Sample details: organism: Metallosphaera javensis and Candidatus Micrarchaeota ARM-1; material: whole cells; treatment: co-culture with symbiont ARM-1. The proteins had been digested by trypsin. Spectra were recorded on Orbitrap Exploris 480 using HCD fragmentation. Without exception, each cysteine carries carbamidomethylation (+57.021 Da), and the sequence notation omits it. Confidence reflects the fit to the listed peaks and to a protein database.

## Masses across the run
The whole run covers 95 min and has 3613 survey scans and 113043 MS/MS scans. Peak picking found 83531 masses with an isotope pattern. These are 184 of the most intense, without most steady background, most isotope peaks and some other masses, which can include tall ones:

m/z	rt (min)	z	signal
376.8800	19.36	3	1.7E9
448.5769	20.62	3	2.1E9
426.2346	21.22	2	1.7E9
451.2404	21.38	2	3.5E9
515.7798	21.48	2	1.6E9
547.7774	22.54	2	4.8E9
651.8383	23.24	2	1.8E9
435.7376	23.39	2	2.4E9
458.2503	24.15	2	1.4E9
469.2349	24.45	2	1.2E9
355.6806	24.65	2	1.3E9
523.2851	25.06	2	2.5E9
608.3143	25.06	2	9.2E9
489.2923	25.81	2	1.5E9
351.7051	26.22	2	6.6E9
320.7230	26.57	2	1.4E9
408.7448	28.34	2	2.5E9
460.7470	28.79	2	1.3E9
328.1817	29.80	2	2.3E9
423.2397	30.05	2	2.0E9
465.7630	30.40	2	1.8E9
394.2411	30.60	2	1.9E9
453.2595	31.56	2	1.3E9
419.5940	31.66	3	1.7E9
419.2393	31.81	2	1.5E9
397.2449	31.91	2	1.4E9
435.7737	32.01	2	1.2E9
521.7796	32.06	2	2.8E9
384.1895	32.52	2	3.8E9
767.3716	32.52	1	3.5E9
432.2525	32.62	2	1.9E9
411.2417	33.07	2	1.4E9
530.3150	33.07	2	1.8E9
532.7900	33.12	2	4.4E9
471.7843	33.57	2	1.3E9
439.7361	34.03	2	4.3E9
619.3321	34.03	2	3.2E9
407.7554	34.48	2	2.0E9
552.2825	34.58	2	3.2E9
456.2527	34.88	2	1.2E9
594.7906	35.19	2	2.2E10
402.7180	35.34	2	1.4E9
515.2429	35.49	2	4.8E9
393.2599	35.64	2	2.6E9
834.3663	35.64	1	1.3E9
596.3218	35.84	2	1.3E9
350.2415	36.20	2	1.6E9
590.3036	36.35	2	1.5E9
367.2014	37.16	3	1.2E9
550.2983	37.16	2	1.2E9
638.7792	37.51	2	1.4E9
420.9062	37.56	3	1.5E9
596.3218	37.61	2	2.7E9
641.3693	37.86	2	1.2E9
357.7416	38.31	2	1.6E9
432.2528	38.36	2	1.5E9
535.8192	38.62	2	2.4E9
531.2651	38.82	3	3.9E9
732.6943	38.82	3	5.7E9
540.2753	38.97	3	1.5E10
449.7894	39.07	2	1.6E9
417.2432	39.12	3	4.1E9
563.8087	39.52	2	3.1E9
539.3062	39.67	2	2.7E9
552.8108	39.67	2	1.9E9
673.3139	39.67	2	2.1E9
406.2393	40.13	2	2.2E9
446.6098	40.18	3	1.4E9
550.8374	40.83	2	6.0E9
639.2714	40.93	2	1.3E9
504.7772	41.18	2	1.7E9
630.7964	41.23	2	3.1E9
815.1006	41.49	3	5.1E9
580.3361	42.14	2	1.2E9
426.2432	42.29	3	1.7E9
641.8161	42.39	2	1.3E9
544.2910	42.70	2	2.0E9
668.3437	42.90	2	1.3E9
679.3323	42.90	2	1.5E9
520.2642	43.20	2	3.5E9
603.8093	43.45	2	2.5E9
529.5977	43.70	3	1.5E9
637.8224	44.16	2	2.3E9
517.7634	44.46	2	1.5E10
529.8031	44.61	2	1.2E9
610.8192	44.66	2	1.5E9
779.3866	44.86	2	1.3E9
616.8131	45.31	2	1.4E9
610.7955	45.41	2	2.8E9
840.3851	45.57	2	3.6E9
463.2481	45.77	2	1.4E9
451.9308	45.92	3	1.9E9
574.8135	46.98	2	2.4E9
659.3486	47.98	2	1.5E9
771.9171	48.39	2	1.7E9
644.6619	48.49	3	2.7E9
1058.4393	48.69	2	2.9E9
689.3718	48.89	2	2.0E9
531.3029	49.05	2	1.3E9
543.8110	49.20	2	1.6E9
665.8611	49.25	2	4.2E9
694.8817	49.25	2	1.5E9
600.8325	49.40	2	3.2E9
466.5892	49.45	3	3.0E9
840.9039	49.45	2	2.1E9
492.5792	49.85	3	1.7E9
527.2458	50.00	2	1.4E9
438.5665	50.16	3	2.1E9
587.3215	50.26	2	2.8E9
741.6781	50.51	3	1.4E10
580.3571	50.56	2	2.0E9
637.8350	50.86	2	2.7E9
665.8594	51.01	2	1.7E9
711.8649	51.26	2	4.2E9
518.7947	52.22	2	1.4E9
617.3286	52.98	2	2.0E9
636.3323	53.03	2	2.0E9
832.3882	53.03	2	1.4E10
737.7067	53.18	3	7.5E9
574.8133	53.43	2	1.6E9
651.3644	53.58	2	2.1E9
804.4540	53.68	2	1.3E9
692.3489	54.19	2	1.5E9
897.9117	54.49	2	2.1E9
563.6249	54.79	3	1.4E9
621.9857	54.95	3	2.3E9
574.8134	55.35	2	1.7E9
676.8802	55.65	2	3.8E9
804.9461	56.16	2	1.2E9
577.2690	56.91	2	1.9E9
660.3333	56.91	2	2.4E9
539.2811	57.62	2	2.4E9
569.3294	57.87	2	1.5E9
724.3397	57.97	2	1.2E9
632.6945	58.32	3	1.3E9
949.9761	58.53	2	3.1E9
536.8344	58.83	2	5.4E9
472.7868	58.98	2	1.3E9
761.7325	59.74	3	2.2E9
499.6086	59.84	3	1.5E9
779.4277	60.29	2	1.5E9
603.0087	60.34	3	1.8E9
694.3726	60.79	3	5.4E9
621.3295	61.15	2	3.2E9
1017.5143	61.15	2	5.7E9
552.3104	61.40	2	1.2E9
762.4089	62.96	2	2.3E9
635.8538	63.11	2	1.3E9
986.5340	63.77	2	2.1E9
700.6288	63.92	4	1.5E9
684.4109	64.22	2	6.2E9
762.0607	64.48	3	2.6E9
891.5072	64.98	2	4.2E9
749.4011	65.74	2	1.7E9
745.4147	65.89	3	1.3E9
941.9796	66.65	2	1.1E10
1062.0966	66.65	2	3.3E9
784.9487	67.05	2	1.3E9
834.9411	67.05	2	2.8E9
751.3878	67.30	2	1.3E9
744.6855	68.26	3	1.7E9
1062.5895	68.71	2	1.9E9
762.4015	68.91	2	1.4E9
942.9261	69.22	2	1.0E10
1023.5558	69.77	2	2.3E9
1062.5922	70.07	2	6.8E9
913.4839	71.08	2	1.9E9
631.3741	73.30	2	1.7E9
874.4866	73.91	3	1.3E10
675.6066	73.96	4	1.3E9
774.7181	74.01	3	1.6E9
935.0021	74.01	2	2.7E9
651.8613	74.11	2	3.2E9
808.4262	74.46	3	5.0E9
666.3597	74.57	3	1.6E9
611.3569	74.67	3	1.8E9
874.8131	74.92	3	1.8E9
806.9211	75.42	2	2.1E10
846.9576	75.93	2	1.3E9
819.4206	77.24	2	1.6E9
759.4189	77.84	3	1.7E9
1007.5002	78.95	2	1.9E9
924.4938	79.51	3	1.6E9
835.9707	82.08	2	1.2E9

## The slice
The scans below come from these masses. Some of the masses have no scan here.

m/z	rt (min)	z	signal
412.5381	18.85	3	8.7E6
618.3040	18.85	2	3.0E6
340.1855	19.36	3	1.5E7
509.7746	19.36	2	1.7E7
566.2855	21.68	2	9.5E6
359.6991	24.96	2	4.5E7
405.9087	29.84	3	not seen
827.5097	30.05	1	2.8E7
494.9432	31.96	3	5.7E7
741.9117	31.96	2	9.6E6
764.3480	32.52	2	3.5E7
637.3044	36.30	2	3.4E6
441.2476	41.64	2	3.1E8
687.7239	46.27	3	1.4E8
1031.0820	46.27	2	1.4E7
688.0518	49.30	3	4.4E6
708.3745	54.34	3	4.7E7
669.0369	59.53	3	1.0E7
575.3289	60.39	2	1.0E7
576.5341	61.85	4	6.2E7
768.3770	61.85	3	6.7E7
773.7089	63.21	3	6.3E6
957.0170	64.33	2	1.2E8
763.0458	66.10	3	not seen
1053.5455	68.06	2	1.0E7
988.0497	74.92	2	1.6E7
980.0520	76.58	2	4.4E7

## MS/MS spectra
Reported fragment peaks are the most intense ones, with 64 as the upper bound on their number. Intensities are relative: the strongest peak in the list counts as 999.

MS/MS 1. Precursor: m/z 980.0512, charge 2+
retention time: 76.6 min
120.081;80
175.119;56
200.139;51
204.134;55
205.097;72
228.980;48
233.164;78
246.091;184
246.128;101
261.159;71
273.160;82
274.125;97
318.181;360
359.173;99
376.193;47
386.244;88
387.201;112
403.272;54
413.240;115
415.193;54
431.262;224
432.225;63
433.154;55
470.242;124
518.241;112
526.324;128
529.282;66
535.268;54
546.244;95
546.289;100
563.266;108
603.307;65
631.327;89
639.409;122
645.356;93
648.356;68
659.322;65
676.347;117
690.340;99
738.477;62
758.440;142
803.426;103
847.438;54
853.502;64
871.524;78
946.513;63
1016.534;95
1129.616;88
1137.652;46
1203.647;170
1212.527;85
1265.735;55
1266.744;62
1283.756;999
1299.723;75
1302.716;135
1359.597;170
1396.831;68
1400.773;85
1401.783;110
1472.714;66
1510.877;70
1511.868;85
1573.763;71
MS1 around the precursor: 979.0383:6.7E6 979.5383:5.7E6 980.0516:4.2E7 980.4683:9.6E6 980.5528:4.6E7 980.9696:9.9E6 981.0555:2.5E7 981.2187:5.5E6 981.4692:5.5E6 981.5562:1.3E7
Candidate: FGIMNIPTTLILVDGQVK - 99%
Explained peaks:
ion	m/z
F immonium	120.081
b2	205.097
internal-MN	246.091
b3	318.181
internal-IMN	359.173
internal-IPTT	413.240
y4	431.262
internal-PTTLI	526.324
a5	535.268
y5	546.289
b5	563.266
internal-PTTLIL	639.409
y6	645.356
a6	648.356
b6-NH3	659.322
b6	676.347
y7	758.440
y8	871.524
y12-H2O	1265.735
y12-H2O iso1	1266.744
y12	1283.756
y13	1396.831
y14	1510.877
y14 iso1	1511.868
Further peaks fit a co-eluting peptide: DGTITAVVGTVVGNLGAPYR [z=2] - y1 175.119, y8 847.438, y9 946.513, y12 1203.647, y13 1302.716, y14 1401.783

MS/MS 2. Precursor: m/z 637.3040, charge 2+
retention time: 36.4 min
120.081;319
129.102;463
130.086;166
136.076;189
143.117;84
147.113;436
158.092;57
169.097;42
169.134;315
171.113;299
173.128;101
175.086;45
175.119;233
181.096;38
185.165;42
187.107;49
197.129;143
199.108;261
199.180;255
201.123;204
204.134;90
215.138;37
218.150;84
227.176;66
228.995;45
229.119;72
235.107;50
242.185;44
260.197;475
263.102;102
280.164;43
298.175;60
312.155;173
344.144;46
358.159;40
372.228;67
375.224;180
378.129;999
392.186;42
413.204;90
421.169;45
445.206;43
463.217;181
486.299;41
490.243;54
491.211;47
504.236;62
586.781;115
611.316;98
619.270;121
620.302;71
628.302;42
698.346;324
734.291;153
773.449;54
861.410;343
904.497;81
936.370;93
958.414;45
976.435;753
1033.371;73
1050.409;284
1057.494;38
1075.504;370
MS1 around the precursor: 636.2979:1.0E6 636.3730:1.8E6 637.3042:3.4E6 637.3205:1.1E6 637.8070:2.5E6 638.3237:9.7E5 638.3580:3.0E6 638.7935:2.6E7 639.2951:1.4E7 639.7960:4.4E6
Candidate: TPVDYSTTFSR - 99%
Explained peaks:
ion	m/z
F immonium	120.081
Y immonium	136.076
y1-NH3	158.092
a2	171.113
y1	175.119
b2-H2O	181.096
b2	199.108
b3-H2O	280.164
b3	298.175
internal-PVD	312.155
b4	413.204
y10++	586.781
y5	611.316
parent-H2O++	628.302
y6	698.346
y7	861.410
y8-H2O	958.414
y8	976.435
y9-H2O	1057.494
y9	1075.504

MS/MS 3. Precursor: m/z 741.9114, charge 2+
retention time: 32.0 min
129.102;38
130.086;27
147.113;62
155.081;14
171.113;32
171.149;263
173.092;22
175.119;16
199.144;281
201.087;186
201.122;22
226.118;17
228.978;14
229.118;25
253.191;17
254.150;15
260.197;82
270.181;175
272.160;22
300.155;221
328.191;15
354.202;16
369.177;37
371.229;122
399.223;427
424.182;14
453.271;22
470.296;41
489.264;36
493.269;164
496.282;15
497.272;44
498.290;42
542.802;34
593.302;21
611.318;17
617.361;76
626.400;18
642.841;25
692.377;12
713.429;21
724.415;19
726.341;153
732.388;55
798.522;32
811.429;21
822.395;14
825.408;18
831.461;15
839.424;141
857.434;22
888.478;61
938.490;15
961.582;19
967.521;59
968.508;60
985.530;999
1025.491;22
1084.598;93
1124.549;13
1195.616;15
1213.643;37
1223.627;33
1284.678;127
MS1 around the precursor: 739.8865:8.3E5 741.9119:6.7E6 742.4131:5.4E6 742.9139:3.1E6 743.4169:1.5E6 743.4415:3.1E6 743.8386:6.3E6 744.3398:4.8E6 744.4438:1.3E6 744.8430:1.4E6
Candidate: VVAEVPGVDKNDIK - 99%
Explained peaks:
ion	m/z
y1-H2O	129.102
y1-NH3	130.086
y1	147.113
internal-PG	155.081
internal-VA	171.113
a2	171.149
internal-AE-CO	173.092
b2	199.144
internal-AE	201.087
internal-EV-CO	201.122
internal-EV	229.118
internal-VPG	254.150
y2	260.197
b3	270.181
internal-VAE	300.155
internal-PGVD	369.177
a4	371.229
b4	399.223
a5	470.296
y4	489.264
y9++	493.269
internal-PGVDK	497.272
b5	498.290
y10++	542.802
internal-PGVDKN	611.318
y5	617.361
y12++	642.841
y13++	692.377
y6	732.388
y7	831.461
y8	888.478
y9-H2O	967.521
y9-NH3	968.508
y9	985.530
y10	1084.598
y11	1213.643
b12	1223.627
y12	1284.678

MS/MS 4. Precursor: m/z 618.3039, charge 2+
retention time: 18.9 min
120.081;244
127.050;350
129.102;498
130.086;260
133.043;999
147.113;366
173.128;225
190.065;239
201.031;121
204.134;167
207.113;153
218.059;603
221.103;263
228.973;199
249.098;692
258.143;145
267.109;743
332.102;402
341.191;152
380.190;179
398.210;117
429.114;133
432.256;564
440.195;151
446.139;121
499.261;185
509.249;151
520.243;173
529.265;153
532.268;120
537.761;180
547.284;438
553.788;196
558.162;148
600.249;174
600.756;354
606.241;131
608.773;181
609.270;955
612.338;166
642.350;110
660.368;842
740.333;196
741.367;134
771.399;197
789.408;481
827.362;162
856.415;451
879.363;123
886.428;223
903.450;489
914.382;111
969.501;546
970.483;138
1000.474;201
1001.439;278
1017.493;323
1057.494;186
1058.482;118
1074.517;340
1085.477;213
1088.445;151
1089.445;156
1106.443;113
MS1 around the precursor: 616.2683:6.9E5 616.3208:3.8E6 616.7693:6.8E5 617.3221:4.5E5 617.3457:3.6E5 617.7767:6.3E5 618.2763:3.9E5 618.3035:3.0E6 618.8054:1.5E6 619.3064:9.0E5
Candidate: EHLDEITGHGK - 99%
Explained peaks:
ion	m/z
y1-H2O	129.102
y1-NH3	130.086
y1	147.113
y2	204.134
b2-H2O	249.098
b2	267.109
y3	341.191
b3	380.190
y4	398.210
y5	499.261
y10++	553.788
b5-H2O	606.241
y6	612.338
y8	856.415
y9	969.501

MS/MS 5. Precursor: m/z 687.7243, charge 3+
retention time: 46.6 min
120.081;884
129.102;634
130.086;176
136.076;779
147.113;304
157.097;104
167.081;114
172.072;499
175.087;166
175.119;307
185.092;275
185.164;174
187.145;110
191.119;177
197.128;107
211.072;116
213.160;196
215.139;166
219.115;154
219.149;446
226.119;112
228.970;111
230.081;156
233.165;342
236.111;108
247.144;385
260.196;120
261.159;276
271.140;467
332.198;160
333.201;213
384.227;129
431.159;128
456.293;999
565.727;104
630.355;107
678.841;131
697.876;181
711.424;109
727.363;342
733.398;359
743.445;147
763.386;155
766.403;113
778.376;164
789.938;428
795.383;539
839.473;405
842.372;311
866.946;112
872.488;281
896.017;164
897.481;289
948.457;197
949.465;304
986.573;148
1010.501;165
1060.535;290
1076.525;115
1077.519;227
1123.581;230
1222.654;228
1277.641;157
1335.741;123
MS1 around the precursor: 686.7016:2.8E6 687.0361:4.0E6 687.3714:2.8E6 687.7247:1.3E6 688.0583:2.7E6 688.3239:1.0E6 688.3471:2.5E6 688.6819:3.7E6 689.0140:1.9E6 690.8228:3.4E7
Candidate: GNVIVIAATNRPNAVDPALR - 90%
Explained peaks:
ion	m/z
b2	172.072
y1	175.119
b3	271.140
b4	384.227
y4	456.293
y13++	697.876
y14++	733.398
y15++	789.938
y16++	839.473
y17++	896.017

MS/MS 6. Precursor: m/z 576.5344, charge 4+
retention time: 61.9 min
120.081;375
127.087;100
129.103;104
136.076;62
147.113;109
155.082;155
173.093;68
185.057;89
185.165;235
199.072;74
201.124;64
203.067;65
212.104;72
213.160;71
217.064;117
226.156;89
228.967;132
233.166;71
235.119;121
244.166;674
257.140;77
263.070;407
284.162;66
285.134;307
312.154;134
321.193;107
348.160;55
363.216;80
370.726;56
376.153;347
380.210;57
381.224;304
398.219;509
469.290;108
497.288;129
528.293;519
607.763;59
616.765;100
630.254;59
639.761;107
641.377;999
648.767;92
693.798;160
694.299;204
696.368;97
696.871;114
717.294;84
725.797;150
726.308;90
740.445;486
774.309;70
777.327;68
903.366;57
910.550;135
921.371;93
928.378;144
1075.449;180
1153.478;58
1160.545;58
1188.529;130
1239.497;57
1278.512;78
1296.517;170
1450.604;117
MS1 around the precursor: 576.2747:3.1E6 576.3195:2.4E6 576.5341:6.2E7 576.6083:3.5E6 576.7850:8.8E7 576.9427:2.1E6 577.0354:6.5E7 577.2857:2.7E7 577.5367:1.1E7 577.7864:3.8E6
Candidate: M[Oxidation]DLFSFHEESGPGLVLFHPK - 99%
Explained peaks:
ion	m/z
F immonium	120.081
internal-GP-CO	127.087
y1-H2O	129.103
y1	147.113
internal-GP	155.082
internal-LV-CO	185.165
b2-CH4SO	199.072
internal-GPG	212.104
internal-LV	213.160
y2-H2O	226.156
internal-HP	235.119
y2	244.166
internal-FH-CO	257.140
b2	263.070
internal-FH	285.134
b3-CH4SO	312.154
y5++	321.193
a3	348.160
y3-H2O	363.216
y6++	370.726
b3	376.153
y3	381.224
internal-LFH	398.219
internal-VLFH	497.288
y4	528.293
b11-H2O++	639.761
y5	641.377
b11++	648.767
y13-H2O++	696.368
y13-H2O++ iso1	696.871
b13++	725.797
y6	740.445
y8	910.550
b10	1239.497
b11-H2O	1278.512
b11	1296.517
b13	1450.604

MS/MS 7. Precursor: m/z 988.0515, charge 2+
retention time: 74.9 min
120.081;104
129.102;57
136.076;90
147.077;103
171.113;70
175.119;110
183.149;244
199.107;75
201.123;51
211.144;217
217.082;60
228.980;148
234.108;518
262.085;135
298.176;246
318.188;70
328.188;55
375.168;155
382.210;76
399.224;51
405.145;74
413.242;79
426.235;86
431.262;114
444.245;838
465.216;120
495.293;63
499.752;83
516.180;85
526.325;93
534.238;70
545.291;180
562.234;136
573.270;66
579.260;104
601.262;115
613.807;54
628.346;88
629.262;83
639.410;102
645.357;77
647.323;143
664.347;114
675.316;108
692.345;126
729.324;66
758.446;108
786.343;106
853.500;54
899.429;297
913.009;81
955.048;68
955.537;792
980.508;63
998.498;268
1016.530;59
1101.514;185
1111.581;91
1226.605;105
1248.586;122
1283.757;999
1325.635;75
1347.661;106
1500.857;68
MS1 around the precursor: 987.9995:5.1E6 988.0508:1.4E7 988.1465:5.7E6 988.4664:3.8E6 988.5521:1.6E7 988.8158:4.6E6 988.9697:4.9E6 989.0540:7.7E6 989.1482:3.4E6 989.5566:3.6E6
Compared with scan 1, the neutral mass is about 16.00 Da heavier. Shared peaks include that scan's y4, y6, y7 and y12. Shifted by that mass: that scan's b5 to 579.260, b6 to 692.345.
Candidate: FGIM[Oxidation]NIPTTLILVDGQVK - 90%
Explained peaks:
ion	m/z
F immonium	120.081
y1-H2O	129.102
internal-LVD	328.188
internal-IM[Oxidation]N	375.168
internal-IPTT	413.242
internal-NIPT	426.235
y4	431.262
b4	465.216
internal-PTTLI	526.325
b5-NH3	562.234
b5	579.260
b6-CH4SO	628.346
internal-PTTLIL	639.410
y6	645.357
a6	664.347
b6-NH3	675.316
b6	692.345
y7	758.446
y12	1283.757

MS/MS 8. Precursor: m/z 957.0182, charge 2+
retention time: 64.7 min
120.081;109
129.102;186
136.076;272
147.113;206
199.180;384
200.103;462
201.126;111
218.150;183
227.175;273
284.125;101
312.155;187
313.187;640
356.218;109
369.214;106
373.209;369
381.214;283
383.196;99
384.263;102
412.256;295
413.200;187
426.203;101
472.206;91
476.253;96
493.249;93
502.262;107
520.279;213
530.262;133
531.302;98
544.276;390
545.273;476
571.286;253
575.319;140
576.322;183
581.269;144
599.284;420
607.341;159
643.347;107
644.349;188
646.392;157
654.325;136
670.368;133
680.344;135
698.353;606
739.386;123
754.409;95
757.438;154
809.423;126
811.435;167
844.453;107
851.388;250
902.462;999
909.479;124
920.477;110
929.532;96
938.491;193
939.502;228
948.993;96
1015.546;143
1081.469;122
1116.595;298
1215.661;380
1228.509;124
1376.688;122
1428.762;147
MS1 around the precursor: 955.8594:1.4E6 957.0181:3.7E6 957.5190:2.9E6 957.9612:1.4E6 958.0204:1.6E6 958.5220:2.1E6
Candidate: IIEEGGVVTIPGEVFPEK - 99%
Explained peaks:
ion	m/z
F immonium	120.081
y1-H2O	129.102
y1	147.113
a2	199.180
b2	227.175
internal-PGE	284.125
internal-GGVV	313.187
b3	356.218
internal-TIPG	369.214
y3	373.209
internal-PGEV	383.196
y4-H2O	502.262
y4	520.279
internal-PGEVF	530.262
y8	902.462
y9	1015.546
y10	1116.595
y11	1215.661
y14	1428.762

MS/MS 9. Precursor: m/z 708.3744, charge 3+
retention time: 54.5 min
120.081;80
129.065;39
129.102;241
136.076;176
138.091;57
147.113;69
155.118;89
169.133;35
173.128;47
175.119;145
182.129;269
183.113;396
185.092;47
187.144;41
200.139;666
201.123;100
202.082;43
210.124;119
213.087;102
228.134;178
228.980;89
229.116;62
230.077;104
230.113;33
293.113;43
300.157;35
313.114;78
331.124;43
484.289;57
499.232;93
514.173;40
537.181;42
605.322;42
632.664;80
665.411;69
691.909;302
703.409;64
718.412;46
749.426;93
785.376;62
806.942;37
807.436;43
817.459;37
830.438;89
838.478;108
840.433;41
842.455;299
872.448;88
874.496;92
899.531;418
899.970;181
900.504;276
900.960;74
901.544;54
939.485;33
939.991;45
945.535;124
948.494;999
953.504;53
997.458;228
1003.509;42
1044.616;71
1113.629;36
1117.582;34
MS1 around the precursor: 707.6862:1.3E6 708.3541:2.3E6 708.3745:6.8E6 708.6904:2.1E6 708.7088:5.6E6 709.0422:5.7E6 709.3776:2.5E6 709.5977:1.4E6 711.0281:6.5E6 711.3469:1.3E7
Candidate: QVPDADDLRVDPVTNTLVR - 99%
Explained peaks:
ion	m/z
internal-VT-CO	173.128
y1	175.119
internal-VT-H2O	183.113
internal-PD-CO	185.092
a2	200.139
internal-VT	201.123
b2-H2O	210.124
internal-PD	213.087
b2	228.134
internal-DL	229.116
internal-DLRV	484.289
y17+++	632.664
y12++	691.909
y6	703.409
y13++	749.426
y14++	806.942
y14++ iso1	807.436
y15++	842.455
y8	899.531
y16++	899.970
y17-H2O++	939.485
y17-H2O++ iso1	939.991
y17++	948.494
y10	1113.629

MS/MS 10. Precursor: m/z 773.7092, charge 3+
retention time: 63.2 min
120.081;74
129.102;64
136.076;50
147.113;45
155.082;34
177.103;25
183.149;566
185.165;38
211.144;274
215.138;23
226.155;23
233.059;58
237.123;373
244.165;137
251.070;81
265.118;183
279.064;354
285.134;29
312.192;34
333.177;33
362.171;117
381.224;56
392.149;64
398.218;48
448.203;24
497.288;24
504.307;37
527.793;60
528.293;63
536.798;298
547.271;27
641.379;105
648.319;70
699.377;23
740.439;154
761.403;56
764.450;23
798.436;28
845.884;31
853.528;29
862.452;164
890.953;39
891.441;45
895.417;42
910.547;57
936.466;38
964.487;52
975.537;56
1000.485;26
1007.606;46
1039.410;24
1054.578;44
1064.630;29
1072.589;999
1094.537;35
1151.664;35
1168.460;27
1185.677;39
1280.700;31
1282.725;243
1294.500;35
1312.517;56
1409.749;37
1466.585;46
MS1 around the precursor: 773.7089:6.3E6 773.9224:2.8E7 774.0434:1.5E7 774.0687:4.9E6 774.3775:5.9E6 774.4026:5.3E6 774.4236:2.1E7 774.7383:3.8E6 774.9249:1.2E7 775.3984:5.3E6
Relative to scan 6, the neutral mass is about 16.00 Da heavier. Recurring here: that scan's y1, y2, y3, y4, y5, y6 and y8. Shifted by that mass: scan 6's b2 to 279.064, b3 to 392.149, b11 to 1312.517, b13 to 1466.585.
Candidate: M[Dioxidation]DLFSFHEESGPGLVLFHPK - 80%
Explained peaks:
ion	m/z
F immonium	120.081
y1-H2O	129.102
y1	147.113
y2-H2O	226.155
y2	244.165
a2	251.070
b2	279.064
y3	381.224
b3	392.149
internal-LFH	398.218
internal-VLFH	497.288
y9++	504.307
y4	528.293
y5	641.379
y6	740.439
y7	853.528
y16++	890.953
y8	910.547
y17++	964.487
y9	1007.606
b8	1039.410
y10	1064.630
y11	1151.664
b9	1168.460
y12	1280.700
b11-H2O	1294.500
b11	1312.517
y13	1409.749
b13	1466.585

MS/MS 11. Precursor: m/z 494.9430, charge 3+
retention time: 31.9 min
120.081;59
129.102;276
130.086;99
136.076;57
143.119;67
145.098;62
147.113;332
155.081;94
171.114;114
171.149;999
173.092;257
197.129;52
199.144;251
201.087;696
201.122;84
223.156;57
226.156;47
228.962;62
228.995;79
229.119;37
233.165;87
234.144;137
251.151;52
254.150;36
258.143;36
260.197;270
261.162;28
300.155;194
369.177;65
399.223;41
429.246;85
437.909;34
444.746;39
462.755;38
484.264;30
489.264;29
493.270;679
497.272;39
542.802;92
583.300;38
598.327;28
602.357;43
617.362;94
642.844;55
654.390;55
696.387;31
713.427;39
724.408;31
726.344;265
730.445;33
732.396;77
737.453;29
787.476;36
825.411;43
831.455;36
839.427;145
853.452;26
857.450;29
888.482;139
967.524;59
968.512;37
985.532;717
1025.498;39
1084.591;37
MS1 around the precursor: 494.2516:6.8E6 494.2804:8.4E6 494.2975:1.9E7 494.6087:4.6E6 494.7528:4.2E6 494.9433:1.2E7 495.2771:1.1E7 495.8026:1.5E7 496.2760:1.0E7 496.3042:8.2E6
Same neutral mass as scan 3, at another charge and at about the same time. Recurring here: scan 3's y6, y7, y8, y9, y9++, y10, y10++ and y12++.
Candidate: VVAEVPGVDKNDIK - 99%
Explained peaks:
ion	m/z
y1-H2O	129.102
y1-NH3	130.086
internal-VA-CO	143.119
y1	147.113
internal-PG	155.081
internal-VA	171.114
a2	171.149
internal-AE-CO	173.092
internal-VP	197.129
b2	199.144
internal-AE	201.087
internal-EV-CO	201.122
internal-EV	229.119
internal-VPG	254.150
y2	260.197
internal-VAE	300.155
internal-PGVD	369.177
b4	399.223
y8++	444.746
y9-H2O++	484.264
y4	489.264
y9++	493.270
internal-PGVDK	497.272
y10++	542.802
y11-H2O++	598.327
y5	617.362
y12++	642.844
y6	732.396
y7	831.455
y8	888.482
y9-H2O	967.524
y9-NH3	968.512
y9	985.532
y10	1084.591

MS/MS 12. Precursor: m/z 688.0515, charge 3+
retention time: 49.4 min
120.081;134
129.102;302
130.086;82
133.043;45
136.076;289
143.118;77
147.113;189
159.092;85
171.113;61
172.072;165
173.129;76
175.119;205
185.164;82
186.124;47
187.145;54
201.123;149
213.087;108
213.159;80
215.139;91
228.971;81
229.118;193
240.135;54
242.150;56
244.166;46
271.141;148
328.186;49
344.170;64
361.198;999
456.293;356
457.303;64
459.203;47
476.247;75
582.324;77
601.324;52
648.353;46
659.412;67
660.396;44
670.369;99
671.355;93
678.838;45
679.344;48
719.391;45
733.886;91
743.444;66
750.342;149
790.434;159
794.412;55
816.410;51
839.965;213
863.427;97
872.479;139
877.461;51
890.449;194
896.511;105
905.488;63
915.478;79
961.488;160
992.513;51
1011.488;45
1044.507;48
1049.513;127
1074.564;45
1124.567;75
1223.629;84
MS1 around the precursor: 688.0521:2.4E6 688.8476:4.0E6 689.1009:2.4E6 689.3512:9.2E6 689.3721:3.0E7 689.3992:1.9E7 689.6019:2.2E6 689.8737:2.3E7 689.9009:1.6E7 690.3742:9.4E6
Candidate: GNVIVIAATN[Deamidated]RPNAVDPALR - 45% / GNVIVIAATNRPN[Deamidated]AVDPALR - 35%
The peaks do not settle the modification site.
Explained peaks (first sequence):
ion	m/z
b2	172.072
y1	175.119
b3	271.141
y4	456.293
y14++	733.886
y15++	790.434
y16++	839.965
y17++	896.511

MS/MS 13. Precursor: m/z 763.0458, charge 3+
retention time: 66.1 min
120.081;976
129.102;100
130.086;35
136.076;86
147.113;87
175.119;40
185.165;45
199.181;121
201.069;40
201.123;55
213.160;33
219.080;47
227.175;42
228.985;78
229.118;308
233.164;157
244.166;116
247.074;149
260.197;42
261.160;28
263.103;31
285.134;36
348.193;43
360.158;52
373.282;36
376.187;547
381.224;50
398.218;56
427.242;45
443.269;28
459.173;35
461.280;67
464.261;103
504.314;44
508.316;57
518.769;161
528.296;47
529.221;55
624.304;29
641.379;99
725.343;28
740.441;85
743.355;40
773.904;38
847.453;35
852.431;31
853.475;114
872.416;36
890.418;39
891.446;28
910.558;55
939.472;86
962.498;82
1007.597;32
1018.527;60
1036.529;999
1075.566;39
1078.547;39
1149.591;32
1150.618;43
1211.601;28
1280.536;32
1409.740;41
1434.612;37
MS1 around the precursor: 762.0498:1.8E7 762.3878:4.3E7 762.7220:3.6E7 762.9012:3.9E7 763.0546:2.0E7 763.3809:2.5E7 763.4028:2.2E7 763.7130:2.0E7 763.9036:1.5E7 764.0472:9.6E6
Against scan 6, the neutral mass is about 15.99 Da lighter. The peaks in common include scan 6's y1, y2, y3, y4, y5, y6 and y8. Moved by the same mass: scan 6's b2 to 247.074, b3 to 360.158, b11 to 1280.536, b13 to 1434.612.
Candidate: MDLFSFHEESGPGLVLFHPK - 99%
Explained peaks:
ion	m/z
F immonium	120.081
y1-H2O	129.102
y1-NH3	130.086
y1	147.113
a2	219.080
y2	244.166
b2	247.074
internal-LFS	348.193
b3	360.158
internal-DLF	376.187
y3	381.224
internal-LFH	398.218
y9++	504.314
y4	528.296
y5	641.379
y6	740.441
y14++	773.904
y15++	847.453
y8	910.558
y9	1007.597
y19++	1078.547
b11	1280.536
y13	1409.740
b13	1434.612

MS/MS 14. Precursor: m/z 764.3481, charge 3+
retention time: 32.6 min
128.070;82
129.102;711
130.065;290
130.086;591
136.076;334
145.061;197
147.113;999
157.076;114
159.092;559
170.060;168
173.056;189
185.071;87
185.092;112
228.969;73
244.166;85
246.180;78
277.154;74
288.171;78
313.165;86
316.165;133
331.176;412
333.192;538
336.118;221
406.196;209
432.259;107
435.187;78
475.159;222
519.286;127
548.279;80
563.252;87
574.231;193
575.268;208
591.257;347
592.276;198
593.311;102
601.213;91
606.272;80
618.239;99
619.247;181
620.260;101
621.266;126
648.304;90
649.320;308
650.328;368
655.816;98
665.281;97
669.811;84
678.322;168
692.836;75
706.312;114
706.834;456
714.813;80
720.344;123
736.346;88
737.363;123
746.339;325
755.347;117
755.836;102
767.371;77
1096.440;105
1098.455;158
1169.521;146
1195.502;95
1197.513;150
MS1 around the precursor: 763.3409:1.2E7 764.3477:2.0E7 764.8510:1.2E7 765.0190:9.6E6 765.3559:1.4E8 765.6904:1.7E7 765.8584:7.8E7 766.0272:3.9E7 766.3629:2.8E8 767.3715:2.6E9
Candidate: unassigned

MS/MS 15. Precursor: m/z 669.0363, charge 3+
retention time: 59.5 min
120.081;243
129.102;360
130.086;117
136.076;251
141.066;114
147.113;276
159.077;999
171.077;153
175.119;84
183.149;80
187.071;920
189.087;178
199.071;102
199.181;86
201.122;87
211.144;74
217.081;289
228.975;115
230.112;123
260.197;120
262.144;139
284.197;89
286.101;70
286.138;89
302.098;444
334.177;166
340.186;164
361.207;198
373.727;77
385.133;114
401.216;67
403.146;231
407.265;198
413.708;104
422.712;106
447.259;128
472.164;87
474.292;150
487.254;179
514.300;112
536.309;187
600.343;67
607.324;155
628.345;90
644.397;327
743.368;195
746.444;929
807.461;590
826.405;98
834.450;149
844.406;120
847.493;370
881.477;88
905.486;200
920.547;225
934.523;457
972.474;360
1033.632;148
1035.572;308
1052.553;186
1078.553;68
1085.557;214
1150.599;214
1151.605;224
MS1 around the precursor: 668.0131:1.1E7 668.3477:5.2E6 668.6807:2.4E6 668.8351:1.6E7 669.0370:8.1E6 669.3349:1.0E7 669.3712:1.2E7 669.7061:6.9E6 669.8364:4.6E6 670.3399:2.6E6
Candidate: KAGGSINDTQLIYGIIVDK - 99%
Explained peaks:
ion	m/z
b3-H2O++	120.081
y1-H2O	129.102
y1-NH3	130.086
Y immonium	136.076
y1	147.113
y2	262.144
internal-GII	284.197
internal-IYG	334.177
y3	361.207
b5	401.216
b9-H2O++	413.708
b9++	422.712
internal-LIYG	447.259
y4	474.292
b6	514.300
a7	600.343
b7	628.345
y6	644.397
b8	743.368
y7	807.461
b9-H2O	826.405
b9	844.406
y8	920.547
b10	972.474
y9	1033.632
b11	1085.557

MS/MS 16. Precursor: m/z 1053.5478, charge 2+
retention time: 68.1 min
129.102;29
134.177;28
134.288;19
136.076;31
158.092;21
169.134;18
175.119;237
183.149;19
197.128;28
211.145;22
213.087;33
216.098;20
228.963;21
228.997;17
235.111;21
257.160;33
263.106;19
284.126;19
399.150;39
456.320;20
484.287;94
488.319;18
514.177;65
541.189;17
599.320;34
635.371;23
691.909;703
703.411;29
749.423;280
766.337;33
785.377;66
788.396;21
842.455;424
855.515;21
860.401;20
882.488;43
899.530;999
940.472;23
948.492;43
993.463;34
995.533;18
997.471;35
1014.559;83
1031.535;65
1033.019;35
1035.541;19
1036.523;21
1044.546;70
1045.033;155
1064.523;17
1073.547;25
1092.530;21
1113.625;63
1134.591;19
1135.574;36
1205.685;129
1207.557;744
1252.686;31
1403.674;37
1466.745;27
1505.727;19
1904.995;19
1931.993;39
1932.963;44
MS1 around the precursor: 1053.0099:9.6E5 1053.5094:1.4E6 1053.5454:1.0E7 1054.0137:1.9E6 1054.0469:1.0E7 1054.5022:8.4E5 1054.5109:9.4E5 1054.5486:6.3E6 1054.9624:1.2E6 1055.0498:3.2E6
Compared with scan 9, this peptide measures about 17.02 Da lighter. Shared peaks include scan 9's y1, y6, y8, y10, y12++, y13++, y15++ and y17++.
Candidate: [Gln->pyro-Glu]-QVPDADDLRVDPVTNTLVR - 99%
Explained peaks:
ion	m/z
y1-NH3	158.092
internal-VP-CO	169.134
y1	175.119
internal-VP	197.128
internal-PD	213.087
internal-TN	216.098
y2-NH3	257.160
internal-PDA	284.126
internal-PDAD	399.150
internal-DLRV	484.287
y4	488.319
internal-PDADD	514.177
y11++	635.371
y12++	691.909
y6	703.411
y13++	749.423
y15++	842.455
y8	899.530
y17++	948.492
b9	993.463
y9	1014.559
parent-H2O++	1044.546
parent-NH3++	1045.033
b10	1092.530
y10	1113.625
b11	1207.557
b13	1403.674

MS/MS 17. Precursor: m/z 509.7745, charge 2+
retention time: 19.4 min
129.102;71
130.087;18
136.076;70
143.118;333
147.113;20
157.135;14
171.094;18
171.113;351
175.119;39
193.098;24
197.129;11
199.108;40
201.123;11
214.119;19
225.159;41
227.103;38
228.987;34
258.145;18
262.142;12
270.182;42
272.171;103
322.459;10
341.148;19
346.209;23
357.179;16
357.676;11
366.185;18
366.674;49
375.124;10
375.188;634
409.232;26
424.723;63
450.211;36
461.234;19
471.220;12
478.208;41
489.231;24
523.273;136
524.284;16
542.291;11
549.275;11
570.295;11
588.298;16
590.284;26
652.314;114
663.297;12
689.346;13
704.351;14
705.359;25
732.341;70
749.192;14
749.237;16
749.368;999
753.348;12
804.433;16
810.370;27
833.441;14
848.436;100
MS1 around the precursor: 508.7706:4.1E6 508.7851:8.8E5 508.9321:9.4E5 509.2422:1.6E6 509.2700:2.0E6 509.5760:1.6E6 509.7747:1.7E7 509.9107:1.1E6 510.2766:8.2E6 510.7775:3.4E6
Candidate: GIVPENHPR - 99%
Explained peaks:
ion	m/z
a2	143.118
b2	171.113
y1	175.119
internal-VP	197.129
internal-PE-CO	199.108
internal-PE	227.103
y4++	262.142
b3	270.182
y2	272.171
internal-PEN	341.148
y6-H2O++	366.185
y6-NH3++	366.674
y6++	375.188
y3	409.232
y7++	424.723
y4	523.273
y5	652.314
y6-NH3	732.341
y6	749.368
y7	848.436

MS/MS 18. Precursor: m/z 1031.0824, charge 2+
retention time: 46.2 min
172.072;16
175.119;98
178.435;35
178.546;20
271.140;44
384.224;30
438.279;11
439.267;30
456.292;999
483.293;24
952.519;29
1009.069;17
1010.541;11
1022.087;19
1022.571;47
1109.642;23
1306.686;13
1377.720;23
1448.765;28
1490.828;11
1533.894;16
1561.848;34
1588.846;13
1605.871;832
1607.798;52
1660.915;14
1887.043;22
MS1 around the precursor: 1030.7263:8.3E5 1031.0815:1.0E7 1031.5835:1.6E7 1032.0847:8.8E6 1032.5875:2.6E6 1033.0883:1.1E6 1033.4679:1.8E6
The same neutral mass as scan 5, at another charge and at about the same time. Shared peaks include that scan's b2, b3, b4, y1 and y4.
Candidate: GNVIVIAATNRPNAVDPALR - 90%
Explained peaks:
ion	m/z
b2	172.072
y1	175.119
b3	271.140
b4	384.224
y4-H2O	438.279
y4-NH3	439.267
y4	456.292
b5	483.293
y9	952.519
parent-NH3++	1022.571
b11	1109.642
y12-NH3	1306.686
y13-NH3	1377.720
y14-NH3	1448.765
y15-NH3	1561.848
b16-NH3	1588.846
b16	1605.871
y16-NH3	1660.915
b19	1887.043

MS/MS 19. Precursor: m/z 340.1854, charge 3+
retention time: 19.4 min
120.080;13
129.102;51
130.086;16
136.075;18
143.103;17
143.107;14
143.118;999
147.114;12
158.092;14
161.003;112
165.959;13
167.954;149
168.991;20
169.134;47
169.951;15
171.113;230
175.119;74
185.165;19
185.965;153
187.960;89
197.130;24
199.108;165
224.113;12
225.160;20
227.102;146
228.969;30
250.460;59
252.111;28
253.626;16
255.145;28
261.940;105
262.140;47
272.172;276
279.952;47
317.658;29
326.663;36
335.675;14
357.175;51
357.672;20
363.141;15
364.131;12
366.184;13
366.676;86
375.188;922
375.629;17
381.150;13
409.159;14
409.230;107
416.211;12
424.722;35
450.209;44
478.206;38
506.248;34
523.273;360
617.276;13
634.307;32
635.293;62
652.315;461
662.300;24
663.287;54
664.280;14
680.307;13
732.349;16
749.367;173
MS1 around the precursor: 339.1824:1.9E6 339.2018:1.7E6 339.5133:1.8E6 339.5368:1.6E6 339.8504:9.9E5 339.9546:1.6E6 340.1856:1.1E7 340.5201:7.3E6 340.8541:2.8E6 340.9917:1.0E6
Same neutral mass as scan 17, in a different charge state and at about the same time. Recurring here: scan 17's y2, y3, y4, y4++, y5, y6, y6++ and y7++.
Candidate: GIVPENHPR - 99%
Explained peaks:
ion	m/z
a2	143.118
y1-NH3	158.092
internal-VP-CO	169.134
b2	171.113
y1	175.119
internal-VP	197.130
internal-PE-CO	199.108
internal-NH-CO	224.113
internal-PE	227.102
y6+++	250.460
internal-NH	252.111
y4-NH3++	253.626
y2-NH3	255.145
y4++	262.140
y2	272.172
y5-H2O++	317.658
y5++	326.663
internal-ENH-H2O	363.141
y6-H2O++	366.184
y6-NH3++	366.676
y6++	375.188
internal-ENH	381.150
y3	409.230
y7-NH3++	416.211
y7++	424.722
internal-PENH	478.206
y4-NH3	506.248
y4	523.273
y5-H2O	634.307
y5-NH3	635.293
y5	652.315
y6-NH3	732.349
y6	749.367

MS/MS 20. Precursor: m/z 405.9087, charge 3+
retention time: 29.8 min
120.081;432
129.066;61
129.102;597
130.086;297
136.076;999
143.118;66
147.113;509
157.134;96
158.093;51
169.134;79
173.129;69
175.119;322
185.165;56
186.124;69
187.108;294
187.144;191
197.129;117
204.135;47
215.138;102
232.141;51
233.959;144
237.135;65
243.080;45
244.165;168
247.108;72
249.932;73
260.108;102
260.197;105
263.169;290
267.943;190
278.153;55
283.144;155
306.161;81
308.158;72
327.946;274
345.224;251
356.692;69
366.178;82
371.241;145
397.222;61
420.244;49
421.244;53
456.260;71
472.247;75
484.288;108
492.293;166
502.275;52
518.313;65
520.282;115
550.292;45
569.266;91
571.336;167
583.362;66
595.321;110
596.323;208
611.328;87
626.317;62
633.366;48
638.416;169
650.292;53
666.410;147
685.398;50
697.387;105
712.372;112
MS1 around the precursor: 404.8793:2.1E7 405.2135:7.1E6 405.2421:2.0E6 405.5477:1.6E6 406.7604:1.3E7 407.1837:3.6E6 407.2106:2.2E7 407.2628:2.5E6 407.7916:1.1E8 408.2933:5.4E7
Candidate: unknown

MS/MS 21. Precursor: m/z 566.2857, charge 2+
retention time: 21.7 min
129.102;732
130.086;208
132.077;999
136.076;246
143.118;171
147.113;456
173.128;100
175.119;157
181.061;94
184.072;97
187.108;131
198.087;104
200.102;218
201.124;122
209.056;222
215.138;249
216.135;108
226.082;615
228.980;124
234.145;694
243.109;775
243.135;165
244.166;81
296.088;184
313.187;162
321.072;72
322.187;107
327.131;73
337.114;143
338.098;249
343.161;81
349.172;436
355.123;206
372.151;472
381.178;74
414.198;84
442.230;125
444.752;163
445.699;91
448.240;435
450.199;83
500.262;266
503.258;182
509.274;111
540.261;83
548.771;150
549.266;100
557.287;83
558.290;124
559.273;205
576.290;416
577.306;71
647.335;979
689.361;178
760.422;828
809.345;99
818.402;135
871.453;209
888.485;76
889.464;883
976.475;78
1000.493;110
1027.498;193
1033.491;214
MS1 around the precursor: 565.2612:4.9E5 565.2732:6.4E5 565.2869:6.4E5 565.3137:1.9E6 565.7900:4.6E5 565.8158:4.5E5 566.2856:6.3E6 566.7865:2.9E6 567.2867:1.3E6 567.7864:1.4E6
Candidate: NQELAQVDSK - 99%
Explained peaks:
ion	m/z
y1-H2O	129.102
y1-NH3	130.086
y1	147.113
internal-AQ	200.102
internal-EL-CO	215.138
y2-H2O	216.135
b2-NH3	226.082
y2	234.145
b2	243.109
internal-EL	243.135
internal-LAQ	313.187
internal-QVD	343.161
y3	349.172
b3-NH3	355.123
b3	372.151
internal-AQVD	414.198
internal-QELA	442.230
y4	448.240
y9-H2O++	500.262
y5-H2O	558.290
y5-NH3	559.273
y6	647.335
y7	760.422
y8-H2O	871.453
y8	889.464
y9-NH3	1000.493

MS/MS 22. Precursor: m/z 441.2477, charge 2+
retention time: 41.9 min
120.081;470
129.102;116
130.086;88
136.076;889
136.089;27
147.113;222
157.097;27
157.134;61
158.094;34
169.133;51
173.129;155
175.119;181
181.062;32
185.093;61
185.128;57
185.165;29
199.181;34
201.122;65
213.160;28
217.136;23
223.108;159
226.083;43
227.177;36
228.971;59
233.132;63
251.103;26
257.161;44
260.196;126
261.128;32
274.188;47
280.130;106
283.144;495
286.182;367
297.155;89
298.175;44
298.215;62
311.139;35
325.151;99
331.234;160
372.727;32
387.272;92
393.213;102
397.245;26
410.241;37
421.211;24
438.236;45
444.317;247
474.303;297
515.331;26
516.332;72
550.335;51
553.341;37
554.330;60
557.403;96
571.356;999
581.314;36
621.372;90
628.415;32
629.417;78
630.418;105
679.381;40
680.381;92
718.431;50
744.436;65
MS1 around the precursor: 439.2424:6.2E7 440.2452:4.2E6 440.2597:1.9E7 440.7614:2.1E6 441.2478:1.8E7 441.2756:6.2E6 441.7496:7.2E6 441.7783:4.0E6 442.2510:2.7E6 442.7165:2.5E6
Candidate: unidentified

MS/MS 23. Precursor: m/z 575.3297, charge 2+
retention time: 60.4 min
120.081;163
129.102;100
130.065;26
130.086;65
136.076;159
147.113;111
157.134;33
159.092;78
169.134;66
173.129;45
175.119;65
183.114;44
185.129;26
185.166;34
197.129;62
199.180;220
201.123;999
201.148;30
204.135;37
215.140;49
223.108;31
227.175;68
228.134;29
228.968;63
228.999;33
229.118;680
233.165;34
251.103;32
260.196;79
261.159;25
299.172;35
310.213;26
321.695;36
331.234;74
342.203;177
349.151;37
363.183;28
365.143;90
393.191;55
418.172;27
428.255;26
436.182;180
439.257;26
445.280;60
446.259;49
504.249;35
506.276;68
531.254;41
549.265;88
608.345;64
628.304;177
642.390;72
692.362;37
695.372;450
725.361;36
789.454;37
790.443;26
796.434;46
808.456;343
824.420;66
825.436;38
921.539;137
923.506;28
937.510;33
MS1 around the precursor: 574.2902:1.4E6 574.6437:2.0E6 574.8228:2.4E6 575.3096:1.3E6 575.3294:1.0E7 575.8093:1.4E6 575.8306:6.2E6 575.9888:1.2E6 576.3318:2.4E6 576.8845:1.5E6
Candidate: DLLISYNALK - 80% / DLLLSYNALK - 20%
I/L variants: identical fragment masses.
Explained peaks (first sequence):
ion	m/z
y1-H2O	129.102
y1-NH3	130.086
Y immonium	136.076
y1	147.113
internal-AL-CO	157.134
internal-AL	185.129
internal-LL-CO	199.180
a2	201.123
internal-SY-CO	223.108
internal-LL	227.175
b2	229.118
internal-SY	251.103
y2	260.196
internal-NAL	299.172
y3	331.234
b3	342.203
internal-YNA	349.151
internal-SYN	365.143
y4-NH3	428.255
internal-SYNA	436.182
y4	445.280
y5	608.345
y6	695.372
y7-H2O	790.443
y7	808.456
y8	921.539

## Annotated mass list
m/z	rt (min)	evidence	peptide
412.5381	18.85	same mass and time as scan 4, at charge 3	EHLDEITGHGK
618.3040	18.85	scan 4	EHLDEITGHGK
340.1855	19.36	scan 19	GIVPENHPR
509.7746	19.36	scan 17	GIVPENHPR
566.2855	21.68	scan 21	NQELAQVDSK
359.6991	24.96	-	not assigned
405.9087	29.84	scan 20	not assigned
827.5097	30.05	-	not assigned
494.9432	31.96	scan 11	VVAEVPGVDKNDIK
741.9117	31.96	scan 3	VVAEVPGVDKNDIK
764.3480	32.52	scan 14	not assigned
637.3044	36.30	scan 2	TPVDYSTTFSR
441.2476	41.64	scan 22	not assigned
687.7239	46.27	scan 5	GNVIVIAATNRPNAVDPALR
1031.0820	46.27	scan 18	GNVIVIAATNRPNAVDPALR
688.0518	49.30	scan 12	GNVIVIAATN[Deamidated]RPNAVDPALR (site uncertain)
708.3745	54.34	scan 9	QVPDADDLRVDPVTNTLVR
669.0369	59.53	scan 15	KAGGSINDTQLIYGIIVDK
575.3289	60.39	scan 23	DLLISYNALK (I or L uncertain)
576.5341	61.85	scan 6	M[Oxidation]DLFSFHEESGPGLVLFHPK
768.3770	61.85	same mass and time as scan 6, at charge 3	M[Oxidation]DLFSFHEESGPGLVLFHPK
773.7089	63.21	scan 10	M[Dioxidation]DLFSFHEESGPGLVLFHPK (uncertain)
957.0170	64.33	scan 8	IIEEGGVVTIPGEVFPEK
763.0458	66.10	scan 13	MDLFSFHEESGPGLVLFHPK
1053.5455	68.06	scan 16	[Gln->pyro-Glu]-QVPDADDLRVDPVTNTLVR
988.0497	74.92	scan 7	FGIM[Oxidation]NIPTTLILVDGQVK
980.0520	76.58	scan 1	FGIMNIPTTLILVDGQVK